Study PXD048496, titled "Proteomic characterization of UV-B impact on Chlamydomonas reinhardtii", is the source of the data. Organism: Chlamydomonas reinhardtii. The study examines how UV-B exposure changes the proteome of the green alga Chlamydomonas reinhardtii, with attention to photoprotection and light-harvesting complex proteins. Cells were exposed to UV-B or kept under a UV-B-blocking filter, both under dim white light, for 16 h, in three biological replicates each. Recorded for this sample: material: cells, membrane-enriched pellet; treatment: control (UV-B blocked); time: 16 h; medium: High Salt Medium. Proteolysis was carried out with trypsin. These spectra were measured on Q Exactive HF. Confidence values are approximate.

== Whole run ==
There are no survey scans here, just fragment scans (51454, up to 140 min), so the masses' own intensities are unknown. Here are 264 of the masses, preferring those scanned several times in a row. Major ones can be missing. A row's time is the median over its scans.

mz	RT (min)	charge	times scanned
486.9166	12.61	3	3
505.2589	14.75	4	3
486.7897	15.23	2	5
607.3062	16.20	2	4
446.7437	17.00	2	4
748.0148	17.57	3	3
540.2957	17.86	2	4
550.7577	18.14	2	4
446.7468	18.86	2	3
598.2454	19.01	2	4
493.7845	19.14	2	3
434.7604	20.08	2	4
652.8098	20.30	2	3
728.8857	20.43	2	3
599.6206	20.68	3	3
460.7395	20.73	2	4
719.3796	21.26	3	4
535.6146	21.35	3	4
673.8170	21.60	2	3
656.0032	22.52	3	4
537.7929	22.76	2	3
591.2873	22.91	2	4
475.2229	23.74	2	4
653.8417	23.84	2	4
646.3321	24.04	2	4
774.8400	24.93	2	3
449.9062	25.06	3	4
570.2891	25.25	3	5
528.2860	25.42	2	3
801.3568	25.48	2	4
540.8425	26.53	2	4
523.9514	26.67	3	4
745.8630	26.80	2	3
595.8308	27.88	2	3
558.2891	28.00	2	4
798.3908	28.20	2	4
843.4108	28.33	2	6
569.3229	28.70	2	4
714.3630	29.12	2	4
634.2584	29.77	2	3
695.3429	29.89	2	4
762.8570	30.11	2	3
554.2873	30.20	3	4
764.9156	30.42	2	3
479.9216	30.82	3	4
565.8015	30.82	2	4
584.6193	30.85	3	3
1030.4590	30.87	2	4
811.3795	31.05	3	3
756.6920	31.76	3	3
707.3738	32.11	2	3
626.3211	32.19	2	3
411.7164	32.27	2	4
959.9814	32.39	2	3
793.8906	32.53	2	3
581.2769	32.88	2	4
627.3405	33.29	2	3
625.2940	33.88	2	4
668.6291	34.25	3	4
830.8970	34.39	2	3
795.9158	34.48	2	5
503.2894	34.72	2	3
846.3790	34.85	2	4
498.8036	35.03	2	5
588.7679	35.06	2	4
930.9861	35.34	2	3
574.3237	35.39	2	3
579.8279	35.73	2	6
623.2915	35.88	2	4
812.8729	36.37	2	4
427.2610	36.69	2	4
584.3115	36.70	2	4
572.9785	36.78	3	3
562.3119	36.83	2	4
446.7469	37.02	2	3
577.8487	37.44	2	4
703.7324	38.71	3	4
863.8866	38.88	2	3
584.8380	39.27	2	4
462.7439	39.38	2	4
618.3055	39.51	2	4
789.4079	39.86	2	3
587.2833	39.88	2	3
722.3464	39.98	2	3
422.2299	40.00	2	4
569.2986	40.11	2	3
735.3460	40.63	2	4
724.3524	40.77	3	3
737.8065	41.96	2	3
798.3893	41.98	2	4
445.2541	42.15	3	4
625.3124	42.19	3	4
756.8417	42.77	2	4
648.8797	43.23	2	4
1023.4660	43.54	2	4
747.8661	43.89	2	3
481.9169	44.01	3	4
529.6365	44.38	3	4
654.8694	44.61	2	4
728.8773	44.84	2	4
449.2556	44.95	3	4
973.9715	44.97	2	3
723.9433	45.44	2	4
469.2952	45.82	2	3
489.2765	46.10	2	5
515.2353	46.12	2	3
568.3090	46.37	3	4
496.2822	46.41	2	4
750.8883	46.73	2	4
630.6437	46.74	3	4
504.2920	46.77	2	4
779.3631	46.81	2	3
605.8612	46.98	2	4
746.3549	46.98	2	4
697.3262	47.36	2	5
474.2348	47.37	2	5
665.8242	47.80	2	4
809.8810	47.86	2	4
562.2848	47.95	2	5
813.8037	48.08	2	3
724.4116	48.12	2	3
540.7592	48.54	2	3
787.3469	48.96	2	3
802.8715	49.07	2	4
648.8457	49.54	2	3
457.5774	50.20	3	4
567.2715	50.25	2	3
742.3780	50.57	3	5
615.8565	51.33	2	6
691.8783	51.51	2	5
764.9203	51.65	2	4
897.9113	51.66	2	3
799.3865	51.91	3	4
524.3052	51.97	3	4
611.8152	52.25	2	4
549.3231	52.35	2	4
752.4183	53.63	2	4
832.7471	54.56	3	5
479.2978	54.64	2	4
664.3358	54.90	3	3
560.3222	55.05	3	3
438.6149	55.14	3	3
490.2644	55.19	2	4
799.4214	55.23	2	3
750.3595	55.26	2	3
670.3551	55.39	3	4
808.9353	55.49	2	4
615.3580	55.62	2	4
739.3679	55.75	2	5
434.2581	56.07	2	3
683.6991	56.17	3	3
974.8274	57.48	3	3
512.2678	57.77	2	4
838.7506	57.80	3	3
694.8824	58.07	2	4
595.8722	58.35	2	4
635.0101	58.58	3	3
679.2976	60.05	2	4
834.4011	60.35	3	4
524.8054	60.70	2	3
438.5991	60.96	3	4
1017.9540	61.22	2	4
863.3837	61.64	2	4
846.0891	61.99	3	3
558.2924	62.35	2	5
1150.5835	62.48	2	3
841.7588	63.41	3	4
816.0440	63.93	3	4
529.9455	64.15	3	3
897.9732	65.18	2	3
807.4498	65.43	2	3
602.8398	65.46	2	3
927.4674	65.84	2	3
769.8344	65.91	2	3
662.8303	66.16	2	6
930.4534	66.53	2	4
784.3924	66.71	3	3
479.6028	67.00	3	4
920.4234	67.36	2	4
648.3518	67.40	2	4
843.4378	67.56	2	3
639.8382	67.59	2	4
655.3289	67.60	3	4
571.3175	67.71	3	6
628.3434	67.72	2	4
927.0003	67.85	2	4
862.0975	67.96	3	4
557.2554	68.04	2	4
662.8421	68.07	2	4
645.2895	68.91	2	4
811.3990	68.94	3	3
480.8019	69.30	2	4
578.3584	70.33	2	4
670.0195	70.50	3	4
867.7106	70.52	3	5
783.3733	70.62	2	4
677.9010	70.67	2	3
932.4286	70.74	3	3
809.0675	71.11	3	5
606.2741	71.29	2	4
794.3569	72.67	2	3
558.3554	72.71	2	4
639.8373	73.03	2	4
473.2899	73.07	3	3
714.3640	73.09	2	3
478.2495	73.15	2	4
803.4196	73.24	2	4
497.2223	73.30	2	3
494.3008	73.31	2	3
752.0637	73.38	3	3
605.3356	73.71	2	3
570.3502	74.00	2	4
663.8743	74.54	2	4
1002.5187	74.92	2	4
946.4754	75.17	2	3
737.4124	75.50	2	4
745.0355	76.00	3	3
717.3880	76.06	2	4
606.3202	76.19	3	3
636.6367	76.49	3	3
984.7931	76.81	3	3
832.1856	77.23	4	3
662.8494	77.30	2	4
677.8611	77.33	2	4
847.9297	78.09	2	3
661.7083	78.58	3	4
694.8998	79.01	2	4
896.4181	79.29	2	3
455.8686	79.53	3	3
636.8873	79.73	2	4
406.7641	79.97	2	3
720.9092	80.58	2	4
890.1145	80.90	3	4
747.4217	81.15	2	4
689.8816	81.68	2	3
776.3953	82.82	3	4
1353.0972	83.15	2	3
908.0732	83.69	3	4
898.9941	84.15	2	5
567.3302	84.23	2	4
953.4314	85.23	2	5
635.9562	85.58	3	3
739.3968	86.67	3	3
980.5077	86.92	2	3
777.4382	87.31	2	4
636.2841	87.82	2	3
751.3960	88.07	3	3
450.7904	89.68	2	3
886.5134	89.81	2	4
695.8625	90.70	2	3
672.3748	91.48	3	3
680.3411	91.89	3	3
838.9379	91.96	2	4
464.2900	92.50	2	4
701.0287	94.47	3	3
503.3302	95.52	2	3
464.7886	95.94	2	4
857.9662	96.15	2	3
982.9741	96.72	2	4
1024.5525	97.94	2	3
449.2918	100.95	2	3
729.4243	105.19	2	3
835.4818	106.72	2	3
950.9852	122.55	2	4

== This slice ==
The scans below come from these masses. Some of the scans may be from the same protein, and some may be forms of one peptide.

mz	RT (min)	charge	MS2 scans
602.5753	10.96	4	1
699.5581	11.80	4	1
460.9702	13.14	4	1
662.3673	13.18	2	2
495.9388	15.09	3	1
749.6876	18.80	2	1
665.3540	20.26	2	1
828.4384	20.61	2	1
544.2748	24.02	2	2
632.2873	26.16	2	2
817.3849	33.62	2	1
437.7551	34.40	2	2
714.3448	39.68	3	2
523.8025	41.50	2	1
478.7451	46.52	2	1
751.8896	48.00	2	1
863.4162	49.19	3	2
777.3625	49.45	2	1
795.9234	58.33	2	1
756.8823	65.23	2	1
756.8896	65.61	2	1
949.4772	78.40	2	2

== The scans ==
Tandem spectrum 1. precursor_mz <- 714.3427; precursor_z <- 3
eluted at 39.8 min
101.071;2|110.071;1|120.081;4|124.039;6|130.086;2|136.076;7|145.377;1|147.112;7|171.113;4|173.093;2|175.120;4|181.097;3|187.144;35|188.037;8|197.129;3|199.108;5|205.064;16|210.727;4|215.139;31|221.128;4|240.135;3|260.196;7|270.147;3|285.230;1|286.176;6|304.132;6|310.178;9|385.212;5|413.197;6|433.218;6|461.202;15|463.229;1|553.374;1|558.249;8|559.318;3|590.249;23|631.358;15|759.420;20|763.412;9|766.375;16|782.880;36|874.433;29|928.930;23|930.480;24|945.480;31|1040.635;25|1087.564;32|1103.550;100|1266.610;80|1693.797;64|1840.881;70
Best hit: TLAPTFDEYGTADQHALYK (99%)
Source protein: Pherophorin domain-containing protein (CHLRE_17g696700v5, A0A2K3CNM5)
Peak identities: imm. Q at 101.071, imm. H at 110.071, imm. F at 120.081, y1-NH3 at 130.086, imm. Y at 136.076, y1 at 147.112, int. PT-CO at 171.113, int. TA at 173.093, int. PT-H2O at 181.097, a2 at 187.144, b2-H2O at 197.129, int. PT at 199.108, b2 at 215.139, int. APT at 270.147, b3 at 286.176, y2 at 310.178, int. PTFD at 461.202, int. PTFDE at 590.249, y5 at 631.358, y6 at 759.420, y7 at 874.433, y8 at 945.480, y10 at 1103.550, y11 at 1266.610

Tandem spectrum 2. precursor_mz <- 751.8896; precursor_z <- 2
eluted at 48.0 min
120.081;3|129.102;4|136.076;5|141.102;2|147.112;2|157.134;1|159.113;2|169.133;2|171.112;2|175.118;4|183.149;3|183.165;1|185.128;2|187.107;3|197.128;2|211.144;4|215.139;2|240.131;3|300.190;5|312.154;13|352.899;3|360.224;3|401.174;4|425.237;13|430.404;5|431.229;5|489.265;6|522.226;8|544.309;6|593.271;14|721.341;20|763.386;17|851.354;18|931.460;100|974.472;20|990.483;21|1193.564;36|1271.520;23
Best hit: LPVDFPAAVASGC[Carbamidomethyl]AK (99%)
Source protein: Uncharacterized protein (CHLRE_07g321400v5, A0A2K3DJ22)
Peak identities: imm. F at 120.081, y1-H2O at 129.102, y1 at 147.112, int. PV-CO at 169.133, int. AV at 171.112, a2 at 183.149, int. PV at 197.128, b2 at 211.144, int. PAA at 240.131, int. PVD at 312.154, b4 at 425.237, y5 at 522.226, y6 at 593.271, y8 at 763.386, y10 at 931.460, y12 at 1193.564

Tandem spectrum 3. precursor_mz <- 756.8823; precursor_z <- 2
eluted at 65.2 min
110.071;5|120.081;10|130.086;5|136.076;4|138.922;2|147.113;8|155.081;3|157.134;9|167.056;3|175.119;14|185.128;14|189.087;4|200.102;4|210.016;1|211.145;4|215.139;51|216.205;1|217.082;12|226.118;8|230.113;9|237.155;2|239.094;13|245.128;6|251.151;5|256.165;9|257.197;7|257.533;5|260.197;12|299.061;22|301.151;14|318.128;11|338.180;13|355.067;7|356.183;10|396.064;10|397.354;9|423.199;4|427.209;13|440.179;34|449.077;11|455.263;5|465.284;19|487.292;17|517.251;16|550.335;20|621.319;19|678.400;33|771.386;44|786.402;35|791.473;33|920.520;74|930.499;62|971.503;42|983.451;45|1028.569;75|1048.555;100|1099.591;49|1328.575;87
Best hit: TDTFQELQVLYR (90%)
Source protein: Ysc84 actin-binding domain-containing protein (CHLRE_06g264050v5, A8HX11)
Peak identities: imm. F at 120.081, imm. Y at 136.076, y1 at 175.119, a2 at 189.087, b2 at 217.082, b3 at 318.128, y2 at 338.180, y4 at 550.335, y5 at 678.400, y6 at 791.473, y7 at 920.520

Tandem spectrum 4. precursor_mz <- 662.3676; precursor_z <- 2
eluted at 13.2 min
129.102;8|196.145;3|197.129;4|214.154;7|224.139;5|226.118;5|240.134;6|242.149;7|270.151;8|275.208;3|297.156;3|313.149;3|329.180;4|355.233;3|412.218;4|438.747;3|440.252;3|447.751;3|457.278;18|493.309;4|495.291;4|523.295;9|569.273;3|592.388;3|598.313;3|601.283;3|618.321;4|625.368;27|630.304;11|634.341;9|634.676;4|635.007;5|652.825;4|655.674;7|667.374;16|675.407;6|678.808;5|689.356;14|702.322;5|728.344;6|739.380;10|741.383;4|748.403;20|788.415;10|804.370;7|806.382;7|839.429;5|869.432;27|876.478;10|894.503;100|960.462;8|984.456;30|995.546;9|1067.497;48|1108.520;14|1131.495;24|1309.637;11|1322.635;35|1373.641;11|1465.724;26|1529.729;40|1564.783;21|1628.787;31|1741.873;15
Best hit: ASVATPATPAPVNK (90%)
Source protein: NusG-like N-terminal domain-containing protein (CHLRE_06g284550v5, A0A2K3DPV0)
Peak identities: y1-H2O at 129.102, b3-H2O at 240.134, b4 at 329.180, b5-H2O at 412.218, y9-H2O^2 at 438.747, y4-NH3 at 440.252, y9^2 at 447.751, y4 at 457.278, b7 at 598.313, y13-NH3^2 at 618.321, y6 at 625.368, y9-H2O at 876.478, y9 at 894.503, y10 at 995.546

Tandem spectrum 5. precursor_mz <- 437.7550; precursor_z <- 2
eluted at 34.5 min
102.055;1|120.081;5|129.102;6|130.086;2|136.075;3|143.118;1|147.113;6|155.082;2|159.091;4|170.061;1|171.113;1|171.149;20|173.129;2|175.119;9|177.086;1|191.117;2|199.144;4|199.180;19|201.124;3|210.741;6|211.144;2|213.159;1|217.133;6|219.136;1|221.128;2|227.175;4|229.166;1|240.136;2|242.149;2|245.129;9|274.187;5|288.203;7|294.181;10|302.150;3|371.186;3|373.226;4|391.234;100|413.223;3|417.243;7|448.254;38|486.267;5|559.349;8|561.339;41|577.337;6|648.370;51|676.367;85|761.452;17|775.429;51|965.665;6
Best hit: VVDLGPFK (99%)
Source protein: TATA-binding protein interacting (TIP20) domain-containing protein (CHLRE_03g177053v5, A0A2K3DXH4)
Peak identities: imm. F at 120.081, y1-H2O at 129.102, y1-NH3 at 130.086, int. LG-CO at 143.118, y1 at 147.113, int. GP at 155.082, int. LG at 171.113, a2 at 171.149, b2 at 199.144, int. PF-CO at 217.133, int. PF at 245.129, y2 at 294.181, int. GPF at 302.150, y3-H2O at 373.226, y3 at 391.234, y4 at 448.254, y5 at 561.339, y6 at 676.367, y7 at 775.429

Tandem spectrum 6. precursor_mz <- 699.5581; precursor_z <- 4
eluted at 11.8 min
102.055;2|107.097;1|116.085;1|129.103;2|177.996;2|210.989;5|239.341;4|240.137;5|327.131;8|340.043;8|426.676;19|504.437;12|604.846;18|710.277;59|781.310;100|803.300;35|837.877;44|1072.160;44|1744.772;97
Best hit: AHEDDAAAAAGAAGADADGGNKDGGAEGPASK (60%)
Source protein: Uncharacterized protein (CHLRE_16g682750v5, A0A2K3CUY3), if the peptide is right
Peak identities: imm. E at 102.055, y1-H2O at 129.103, b9^2 at 426.676, b7 at 710.277, b8 at 781.310, y20 at 1744.772

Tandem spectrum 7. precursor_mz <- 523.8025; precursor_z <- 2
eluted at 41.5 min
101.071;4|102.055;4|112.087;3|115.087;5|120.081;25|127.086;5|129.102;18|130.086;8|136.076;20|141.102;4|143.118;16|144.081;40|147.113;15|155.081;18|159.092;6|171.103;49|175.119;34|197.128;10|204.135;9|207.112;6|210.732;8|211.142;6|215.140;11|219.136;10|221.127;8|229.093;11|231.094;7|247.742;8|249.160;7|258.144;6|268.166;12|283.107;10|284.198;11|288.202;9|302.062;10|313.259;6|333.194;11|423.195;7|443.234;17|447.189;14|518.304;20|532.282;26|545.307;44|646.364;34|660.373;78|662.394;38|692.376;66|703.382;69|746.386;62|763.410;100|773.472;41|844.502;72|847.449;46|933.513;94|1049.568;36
Best hit: LGLAFNNIGK (99%)
Source protein: Flagellar associated protein (CHLRE_16g668150v5, A0A2K3CUF3)
Peak identities: imm. F at 120.081, y1-H2O at 129.102, y1-NH3 at 130.086, a2 at 143.118, y1 at 147.113, y2 at 204.135, b3 at 284.198, y5 at 545.307, y6 at 692.376, y7-NH3 at 746.386, y7 at 763.410, y9 at 933.513

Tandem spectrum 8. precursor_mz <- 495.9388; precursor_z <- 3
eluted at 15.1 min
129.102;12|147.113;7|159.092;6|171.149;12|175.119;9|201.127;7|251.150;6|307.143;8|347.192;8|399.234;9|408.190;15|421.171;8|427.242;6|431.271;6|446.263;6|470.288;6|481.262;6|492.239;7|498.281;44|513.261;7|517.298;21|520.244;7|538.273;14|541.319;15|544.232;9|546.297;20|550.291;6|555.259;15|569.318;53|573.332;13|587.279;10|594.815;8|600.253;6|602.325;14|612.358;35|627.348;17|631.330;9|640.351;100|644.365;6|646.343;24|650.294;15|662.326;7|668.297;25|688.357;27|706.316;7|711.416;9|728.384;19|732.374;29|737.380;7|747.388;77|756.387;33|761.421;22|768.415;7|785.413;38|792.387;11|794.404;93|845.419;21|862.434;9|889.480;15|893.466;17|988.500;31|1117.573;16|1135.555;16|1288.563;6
Best hit: RAGAAAAAVTEAVAEK (99%)
Source protein: NusG-like N-terminal domain-containing protein (CHLRE_06g284550v5, A0A2K3DPV0)
Peak identities: y1-H2O at 129.102, y1 at 147.113, y3 at 347.192, b5 at 427.242, y4 at 446.263, b6 at 498.281, y5 at 517.298, a7 at 541.319, b7 at 569.318, a8 at 612.358, b8 at 640.351, y6 at 646.343, y7 at 747.388

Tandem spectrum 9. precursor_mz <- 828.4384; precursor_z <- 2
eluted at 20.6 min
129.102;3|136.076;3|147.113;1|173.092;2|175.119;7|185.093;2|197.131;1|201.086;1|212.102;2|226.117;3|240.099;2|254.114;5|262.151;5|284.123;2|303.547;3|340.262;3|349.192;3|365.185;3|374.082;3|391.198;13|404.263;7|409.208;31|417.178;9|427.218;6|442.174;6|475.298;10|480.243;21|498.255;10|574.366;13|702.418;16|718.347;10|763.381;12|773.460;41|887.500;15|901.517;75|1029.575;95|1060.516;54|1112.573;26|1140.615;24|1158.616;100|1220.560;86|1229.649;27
Best hit: [Gln->pyro-Glu]-QLTTAEQQAQVATKR (99%)
Source protein: Uncharacterized protein (CHLRE_07g341100v5, A0A2K3DKP4)
Peak identities: int. TA at 173.092, y1 at 175.119, a2 at 197.131, int. AE at 201.086, y3 at 404.263, b4-H2O at 409.208, b4 at 427.218, y4 at 475.298, b5-H2O at 480.243, b5 at 498.255, y5 at 574.366, y6 at 702.418, y7 at 773.460, y8 at 901.517, y9 at 1029.575, y10-H2O at 1140.615, y10 at 1158.616, y11 at 1229.649

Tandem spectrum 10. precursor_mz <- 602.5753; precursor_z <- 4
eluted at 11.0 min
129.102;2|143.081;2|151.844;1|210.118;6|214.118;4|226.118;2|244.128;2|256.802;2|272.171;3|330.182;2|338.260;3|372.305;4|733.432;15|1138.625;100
Best hit: AAAATAGGAATGAAAGKPQGAAATAAKPR (60%)
Source protein: Uncharacterized protein (CHLRE_16g682750v5, A0A2K3CUY3), if the peptide is right
Peak identities: b2 at 143.081, b3 at 214.118, int. PQ at 226.118, int. AAT at 244.128, y2 at 272.171, y12 at 1138.625

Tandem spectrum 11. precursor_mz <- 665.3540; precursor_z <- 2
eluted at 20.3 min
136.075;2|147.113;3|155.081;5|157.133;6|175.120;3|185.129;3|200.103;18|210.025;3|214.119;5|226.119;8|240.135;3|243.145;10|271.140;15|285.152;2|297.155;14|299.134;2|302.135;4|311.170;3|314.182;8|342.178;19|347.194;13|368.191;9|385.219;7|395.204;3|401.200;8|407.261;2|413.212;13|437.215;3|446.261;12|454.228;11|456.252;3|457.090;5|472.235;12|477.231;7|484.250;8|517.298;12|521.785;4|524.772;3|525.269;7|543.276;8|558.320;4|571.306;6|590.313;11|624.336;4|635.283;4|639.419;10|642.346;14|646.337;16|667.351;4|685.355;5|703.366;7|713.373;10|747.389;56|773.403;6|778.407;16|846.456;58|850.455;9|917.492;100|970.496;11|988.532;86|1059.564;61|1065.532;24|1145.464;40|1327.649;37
Against scan 8, the neutral mass is about 156.10 Da lighter. The peaks in common include that scan's y1, y3, y4, y5, y6 and y7. Shifted by that mass: that scan's b5 to 271.140 (b4 here), b6 to 342.178 (b5 here), b7 to 413.212 (b6 here), b8 to 484.250 (b7 here).
Best hit: AGAAAAAVTEAVAEK (99%)
Source protein: NusG-like N-terminal domain-containing protein (CHLRE_06g284550v5, A0A2K3DPV0)
Peak identities: y1 at 147.113, b3 at 200.103, int. AAA at 214.119, a4 at 243.145, b4 at 271.140, int. TEA at 302.135, a5 at 314.182, b5 at 342.178, y3 at 347.194, a6 at 385.219, b6-H2O at 395.204, int. AVTE at 401.200, b6 at 413.212, y4 at 446.261, b7 at 484.250, y5 at 517.298, y6 at 646.337, y7 at 747.389, y8 at 846.456, y9 at 917.492, y10 at 988.532, y11 at 1059.564

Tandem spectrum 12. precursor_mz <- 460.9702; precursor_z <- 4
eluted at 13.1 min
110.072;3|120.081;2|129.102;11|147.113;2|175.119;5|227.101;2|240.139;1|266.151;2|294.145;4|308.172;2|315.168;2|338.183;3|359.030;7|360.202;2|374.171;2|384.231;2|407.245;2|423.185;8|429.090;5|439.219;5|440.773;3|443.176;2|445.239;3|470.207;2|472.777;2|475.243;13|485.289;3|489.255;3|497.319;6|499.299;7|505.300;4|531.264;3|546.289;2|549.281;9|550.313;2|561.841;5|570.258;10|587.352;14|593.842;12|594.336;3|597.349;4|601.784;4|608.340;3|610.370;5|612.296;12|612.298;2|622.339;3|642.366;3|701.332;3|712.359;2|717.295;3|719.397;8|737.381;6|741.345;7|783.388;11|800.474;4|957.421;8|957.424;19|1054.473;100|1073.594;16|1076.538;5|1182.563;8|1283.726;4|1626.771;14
Best hit: [Acetyl]-ATPEFAKPSEEHHYR (99%)
Source protein: Ysc84 actin-binding domain-containing protein (CHLRE_06g264050v5, A8HX11)
Peak identities: imm. H at 110.072, imm. F at 120.081, y1 at 175.119, int. PE at 227.101, b3-H2O at 294.145, y2 at 338.183, int. PEF at 374.171, b4-H2O at 423.185, int. PSEE at 443.176, y7-H2O^2 at 470.207, y3 at 475.243, b5-H2O at 570.258, y4 at 612.298, int. PSEEHH at 717.295, y5 at 741.345, y7 at 957.421, y8 at 1054.473, y9 at 1182.563, y13 at 1626.771

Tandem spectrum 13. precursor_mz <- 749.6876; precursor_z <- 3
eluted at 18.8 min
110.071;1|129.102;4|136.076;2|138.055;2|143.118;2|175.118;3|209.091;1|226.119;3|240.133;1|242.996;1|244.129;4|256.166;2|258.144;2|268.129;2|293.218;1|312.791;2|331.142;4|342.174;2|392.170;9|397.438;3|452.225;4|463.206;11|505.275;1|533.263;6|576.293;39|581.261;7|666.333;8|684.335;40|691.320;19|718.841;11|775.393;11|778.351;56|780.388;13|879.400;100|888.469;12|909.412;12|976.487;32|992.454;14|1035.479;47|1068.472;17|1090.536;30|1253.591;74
Best hit: AVC[Carbamidomethyl]VVHNETTTGVTSDIAGC[Carbamidomethyl]R (99%)
Source protein: Aminotransferase class V domain-containing protein (CHLRE_01g005150v5, A8JFY9)
Peak identities: imm. H at 110.071, a2 at 143.118, y1 at 175.118, int. TGV-H2O at 240.133, int. TGV at 258.144, b3 at 331.142, y3 at 392.170, y4 at 463.206, y5 at 576.293, b6 at 666.333, y6 at 691.320, y7 at 778.351, b7 at 780.388, y8 at 879.400, b8 at 909.412, b9-H2O at 992.454, y10 at 1035.479
Further peaks fit a co-eluting peptide: DKYDSLELTQER, charge 2, m/z 748.87; its peaks: b2 at 244.129, y4 at 533.263, y6 at 775.393, y9 at 1090.536, y10 at 1253.591

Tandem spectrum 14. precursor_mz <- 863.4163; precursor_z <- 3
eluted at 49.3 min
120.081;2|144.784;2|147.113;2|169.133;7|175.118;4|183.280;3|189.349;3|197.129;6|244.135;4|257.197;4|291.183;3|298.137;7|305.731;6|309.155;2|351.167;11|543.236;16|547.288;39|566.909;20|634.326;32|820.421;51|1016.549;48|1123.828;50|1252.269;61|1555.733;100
Best hit: GAPGSTAELLC[Carbamidomethyl]NASAGDPVSVSPVM[Oxidation]GK (60%)
Source protein: FAD-binding FR-type domain-containing protein (CHLRE_01g000350v5, A0A2K3E4N1), if the peptide is right
Peak identities: y1 at 147.113, y6-NH3^2 at 309.155, y3 at 351.167, y5 at 547.288, y6 at 634.326, y8 at 820.421, y10 at 1016.549

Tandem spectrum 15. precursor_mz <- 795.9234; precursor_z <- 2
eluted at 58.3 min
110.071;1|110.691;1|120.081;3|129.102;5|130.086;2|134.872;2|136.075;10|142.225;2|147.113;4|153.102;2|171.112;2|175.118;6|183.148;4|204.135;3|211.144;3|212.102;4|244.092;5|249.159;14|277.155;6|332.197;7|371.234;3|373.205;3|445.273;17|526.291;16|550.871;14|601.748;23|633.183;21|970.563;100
Best hit: LYGEGTPITDVLQGK (90%)
Source protein: Ysc84 actin-binding domain-containing protein (CHLRE_06g264050v5, A8HX11)
Peak identities: y1-H2O at 129.102, y1-NH3 at 130.086, imm. Y at 136.075, y1 at 147.113, int. PI-CO at 183.148, y2 at 204.135, int. PI at 211.144, int. GEG at 244.092, a2 at 249.159, b2 at 277.155, y3 at 332.197, y4 at 445.273, int. PITDV at 526.291, y9 at 970.563

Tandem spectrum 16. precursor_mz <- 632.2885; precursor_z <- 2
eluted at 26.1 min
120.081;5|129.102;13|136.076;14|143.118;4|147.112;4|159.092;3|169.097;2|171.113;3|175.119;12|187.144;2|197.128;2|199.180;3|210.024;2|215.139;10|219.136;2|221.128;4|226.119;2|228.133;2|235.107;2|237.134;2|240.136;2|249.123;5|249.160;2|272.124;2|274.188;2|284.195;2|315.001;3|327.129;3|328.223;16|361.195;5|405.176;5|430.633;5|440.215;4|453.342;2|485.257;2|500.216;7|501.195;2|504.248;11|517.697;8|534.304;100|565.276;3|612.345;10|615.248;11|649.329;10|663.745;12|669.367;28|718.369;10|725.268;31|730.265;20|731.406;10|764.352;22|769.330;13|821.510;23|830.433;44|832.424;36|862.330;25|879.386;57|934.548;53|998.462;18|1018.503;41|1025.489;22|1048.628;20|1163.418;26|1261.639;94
Best hit: C[Pyro-carbamidomethyl]LKDDDPYVR (75%)
Source protein: Beta-adaptin appendage C-terminal subdomain domain-containing protein (CHLRE_11g478156v5, A0A2K3D8H2), if the peptide is right
Peak identities: imm. Y at 136.076, y1 at 175.119, y2 at 274.188, b4 at 500.216, y8^2 at 504.248, y4 at 534.304, b5 at 615.248, y5 at 649.329, b6 at 730.265, y6 at 764.352, y7 at 879.386

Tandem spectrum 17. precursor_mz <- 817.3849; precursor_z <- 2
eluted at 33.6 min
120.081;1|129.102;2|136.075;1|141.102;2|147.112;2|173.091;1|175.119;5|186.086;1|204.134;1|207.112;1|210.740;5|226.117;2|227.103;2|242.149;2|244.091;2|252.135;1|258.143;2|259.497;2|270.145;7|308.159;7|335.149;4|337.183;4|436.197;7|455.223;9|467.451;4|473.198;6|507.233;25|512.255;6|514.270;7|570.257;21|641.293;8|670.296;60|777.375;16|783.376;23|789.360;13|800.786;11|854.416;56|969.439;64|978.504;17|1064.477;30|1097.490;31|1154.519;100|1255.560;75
Best hit: [Gln->pyro-Glu]-QVPATGQDAIYATC[Carbamidomethyl]R (99%)
Source protein: Beta-adaptin appendage C-terminal subdomain domain-containing protein (CHLRE_11g478156v5, A0A2K3D8H2)
Peak identities: imm. Y at 136.075, int. AT at 173.091, y1 at 175.119, int. GQ at 186.086, int. QD at 244.091, int. PAT-H2O at 252.135, int. PAT at 270.145, b3 at 308.159, y2 at 335.149, y3 at 436.197, int. PATGQ at 455.223, y4 at 507.233, y5 at 670.296, y6 at 783.376, y7 at 854.416, y8 at 969.439, y9 at 1097.490, y10 at 1154.519, y11 at 1255.560

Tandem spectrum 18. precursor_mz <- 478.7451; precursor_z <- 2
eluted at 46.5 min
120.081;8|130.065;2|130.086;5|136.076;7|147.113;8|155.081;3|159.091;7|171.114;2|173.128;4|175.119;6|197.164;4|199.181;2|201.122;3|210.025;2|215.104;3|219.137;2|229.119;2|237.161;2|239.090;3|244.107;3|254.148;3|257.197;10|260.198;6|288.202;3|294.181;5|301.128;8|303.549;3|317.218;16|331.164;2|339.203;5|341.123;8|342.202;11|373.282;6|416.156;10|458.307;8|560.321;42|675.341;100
Best hit: [Gln->pyro-Glu]-QAVDGWGLK (99%)
Source protein: Aminotransferase class V domain-containing protein (CHLRE_01g005150v5, A8JFY9)
Peak identities: y1-NH3 at 130.086, y1 at 147.113, a2 at 155.081, imm. W at 159.091, int. AV at 171.114, int. VD at 215.104, int. GW at 244.107, a3 at 254.148, y2 at 260.198, int. GWG at 301.128, y3 at 317.218, int. DGWG at 416.156, y5 at 560.321, y6 at 675.341

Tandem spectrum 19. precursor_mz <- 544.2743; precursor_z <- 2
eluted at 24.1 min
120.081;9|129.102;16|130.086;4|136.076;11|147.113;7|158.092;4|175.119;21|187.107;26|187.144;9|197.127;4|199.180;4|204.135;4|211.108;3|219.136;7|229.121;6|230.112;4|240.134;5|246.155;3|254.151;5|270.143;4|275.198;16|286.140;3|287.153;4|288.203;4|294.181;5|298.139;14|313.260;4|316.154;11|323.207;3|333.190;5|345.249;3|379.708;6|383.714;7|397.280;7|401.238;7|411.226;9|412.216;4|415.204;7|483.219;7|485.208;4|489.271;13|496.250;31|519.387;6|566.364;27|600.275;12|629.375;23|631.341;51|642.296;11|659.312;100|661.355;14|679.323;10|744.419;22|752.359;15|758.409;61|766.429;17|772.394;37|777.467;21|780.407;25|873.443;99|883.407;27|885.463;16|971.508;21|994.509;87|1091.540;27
Best hit: DVTLYYGTR (99%)
Source protein: FAD-binding FR-type domain-containing protein (CHLRE_01g000350v5, A0A2K3E4N1)
Peak identities: imm. Y at 136.076, y1-NH3 at 158.092, y1 at 175.119, a2 at 187.107, b3-H2O at 298.139, b3 at 316.154, y3 at 333.190, b4-H2O at 411.226, y4 at 496.250, y5 at 659.312, y6 at 772.394, y7 at 873.443

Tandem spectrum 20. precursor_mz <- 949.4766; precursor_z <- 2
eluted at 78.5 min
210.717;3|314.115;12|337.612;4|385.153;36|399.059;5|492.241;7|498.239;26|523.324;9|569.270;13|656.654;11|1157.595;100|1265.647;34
Best hit: C[Pyro-carbamidomethyl]VAALATAPAAAAAAAAGSGGSK (40%)
Source protein: TATA-binding protein interacting (TIP20) domain-containing protein (CHLRE_03g177053v5, A0A2K3DXH4), if the peptide is right
Peak identities: b3 at 314.115, b4 at 385.153, y6 at 492.241, b5 at 498.239, b6 at 569.270, y15 at 1157.595

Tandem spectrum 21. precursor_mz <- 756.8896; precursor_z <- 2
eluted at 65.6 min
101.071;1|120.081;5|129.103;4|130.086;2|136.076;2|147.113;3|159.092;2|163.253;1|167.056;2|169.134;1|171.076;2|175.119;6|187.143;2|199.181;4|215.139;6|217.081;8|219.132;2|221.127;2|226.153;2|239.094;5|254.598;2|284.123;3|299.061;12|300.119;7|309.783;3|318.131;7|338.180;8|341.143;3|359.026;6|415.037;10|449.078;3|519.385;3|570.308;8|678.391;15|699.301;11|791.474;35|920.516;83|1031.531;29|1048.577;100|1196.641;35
Same precursor as scan 3 and at about the same time. Shared peaks include scan 3's b2, b3, y1, y2, y5, y6 and y7.
Best hit: TDTFQELQVLYR (99%)
Source protein: Ysc84 actin-binding domain-containing protein (CHLRE_06g264050v5, A8HX11)
Peak identities: imm. Q at 101.071, imm. F at 120.081, imm. Y at 136.076, y1 at 175.119, b2 at 217.081, b3-H2O at 300.119, b3 at 318.131, y2 at 338.180, y5 at 678.391, y6 at 791.474, y7 at 920.516, y8 at 1048.577

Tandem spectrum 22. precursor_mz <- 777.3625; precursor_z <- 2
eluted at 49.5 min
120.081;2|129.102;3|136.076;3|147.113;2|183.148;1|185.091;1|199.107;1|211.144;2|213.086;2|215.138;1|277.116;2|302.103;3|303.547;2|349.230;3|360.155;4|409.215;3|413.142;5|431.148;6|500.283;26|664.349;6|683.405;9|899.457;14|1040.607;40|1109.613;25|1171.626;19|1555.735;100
Best hit: no confident match

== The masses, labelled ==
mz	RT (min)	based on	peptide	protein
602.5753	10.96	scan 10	AAAATAGGAATGAAAGKPQGAAATAAKPR (uncertain)	Uncharacterized protein (A0A2K3CUY3), if the peptide is right
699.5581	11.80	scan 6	AHEDDAAAAAGAAGADADGGNKDGGAEGPASK (uncertain)	Uncharacterized protein (A0A2K3CUY3), if the peptide is right
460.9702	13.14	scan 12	[Acetyl]-ATPEFAKPSEEHHYR	Ysc84 actin-binding domain-containing protein (A8HX11)
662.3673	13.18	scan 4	ASVATPATPAPVNK	NusG-like N-terminal domain-containing protein (A0A2K3DPV0)
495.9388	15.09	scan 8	RAGAAAAAVTEAVAEK	NusG-like N-terminal domain-containing protein (A0A2K3DPV0)
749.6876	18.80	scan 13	AVC[Carbamidomethyl]VVHNETTTGVTSDIAGC[Carbamidomethyl]R	Aminotransferase class V domain-containing protein (A8JFY9)
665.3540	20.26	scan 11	AGAAAAAVTEAVAEK	NusG-like N-terminal domain-containing protein (A0A2K3DPV0)
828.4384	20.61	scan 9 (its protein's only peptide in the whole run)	[Gln->pyro-Glu]-QLTTAEQQAQVATKR	Uncharacterized protein (A0A2K3DKP4) (rests on one peptide)
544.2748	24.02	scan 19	DVTLYYGTR	FAD-binding FR-type domain-containing protein (A0A2K3E4N1)
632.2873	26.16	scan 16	C[Pyro-carbamidomethyl]LKDDDPYVR (uncertain)	Beta-adaptin appendage C-terminal subdomain domain-containing protein (A0A2K3D8H2), if the peptide is right
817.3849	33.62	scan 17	[Gln->pyro-Glu]-QVPATGQDAIYATC[Carbamidomethyl]R	Beta-adaptin appendage C-terminal subdomain domain-containing protein (A0A2K3D8H2)
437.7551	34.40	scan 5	VVDLGPFK	TATA-binding protein interacting (TIP20) domain-containing protein (A0A2K3DXH4)
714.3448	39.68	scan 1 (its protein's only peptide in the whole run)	TLAPTFDEYGTADQHALYK	Pherophorin domain-containing protein (A0A2K3CNM5) (rests on one peptide)
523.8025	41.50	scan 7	LGLAFNNIGK	Flagellar associated protein (A0A2K3CUF3)
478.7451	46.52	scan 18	[Gln->pyro-Glu]-QAVDGWGLK	Aminotransferase class V domain-containing protein (A8JFY9)
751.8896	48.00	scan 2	LPVDFPAAVASGC[Carbamidomethyl]AK	Uncharacterized protein (A0A2K3DJ22)
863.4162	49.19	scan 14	GAPGSTAELLC[Carbamidomethyl]NASAGDPVSVSPVM[Oxidation]GK (uncertain)	FAD-binding FR-type domain-containing protein (A0A2K3E4N1), if the peptide is right
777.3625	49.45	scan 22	unknown	-
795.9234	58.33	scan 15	LYGEGTPITDVLQGK	Ysc84 actin-binding domain-containing protein (A8HX11)
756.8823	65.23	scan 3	TDTFQELQVLYR	Ysc84 actin-binding domain-containing protein (A8HX11)
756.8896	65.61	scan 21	TDTFQELQVLYR	Ysc84 actin-binding domain-containing protein (A8HX11)
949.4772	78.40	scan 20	C[Pyro-carbamidomethyl]VAALATAPAAAAAAAAGSGGSK (only a guess)	TATA-binding protein interacting (TIP20) domain-containing protein (A0A2K3DXH4), if the peptide is right

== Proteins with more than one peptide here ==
- Scans 3, 12, 15 and 21: 3 peptides of Ysc84 actin-binding domain-containing protein (CHLRE_06g264050v5, A8HX11). These scans cover residues 2-16 and 214-240 of its 251 residues.
- Scans 4, 8 and 11: 3 peptides of NusG-like N-terminal domain-containing protein (CHLRE_06g284550v5, A0A2K3DPV0). These scans cover residues 250-265 and 691-704 of its 1093 residues.
- Scans 13 and 18: 2 peptides of Aminotransferase class V domain-containing protein (CHLRE_01g005150v5, A8JFY9). These scans cover residues 183-203 and 330-338 of its 448 residues.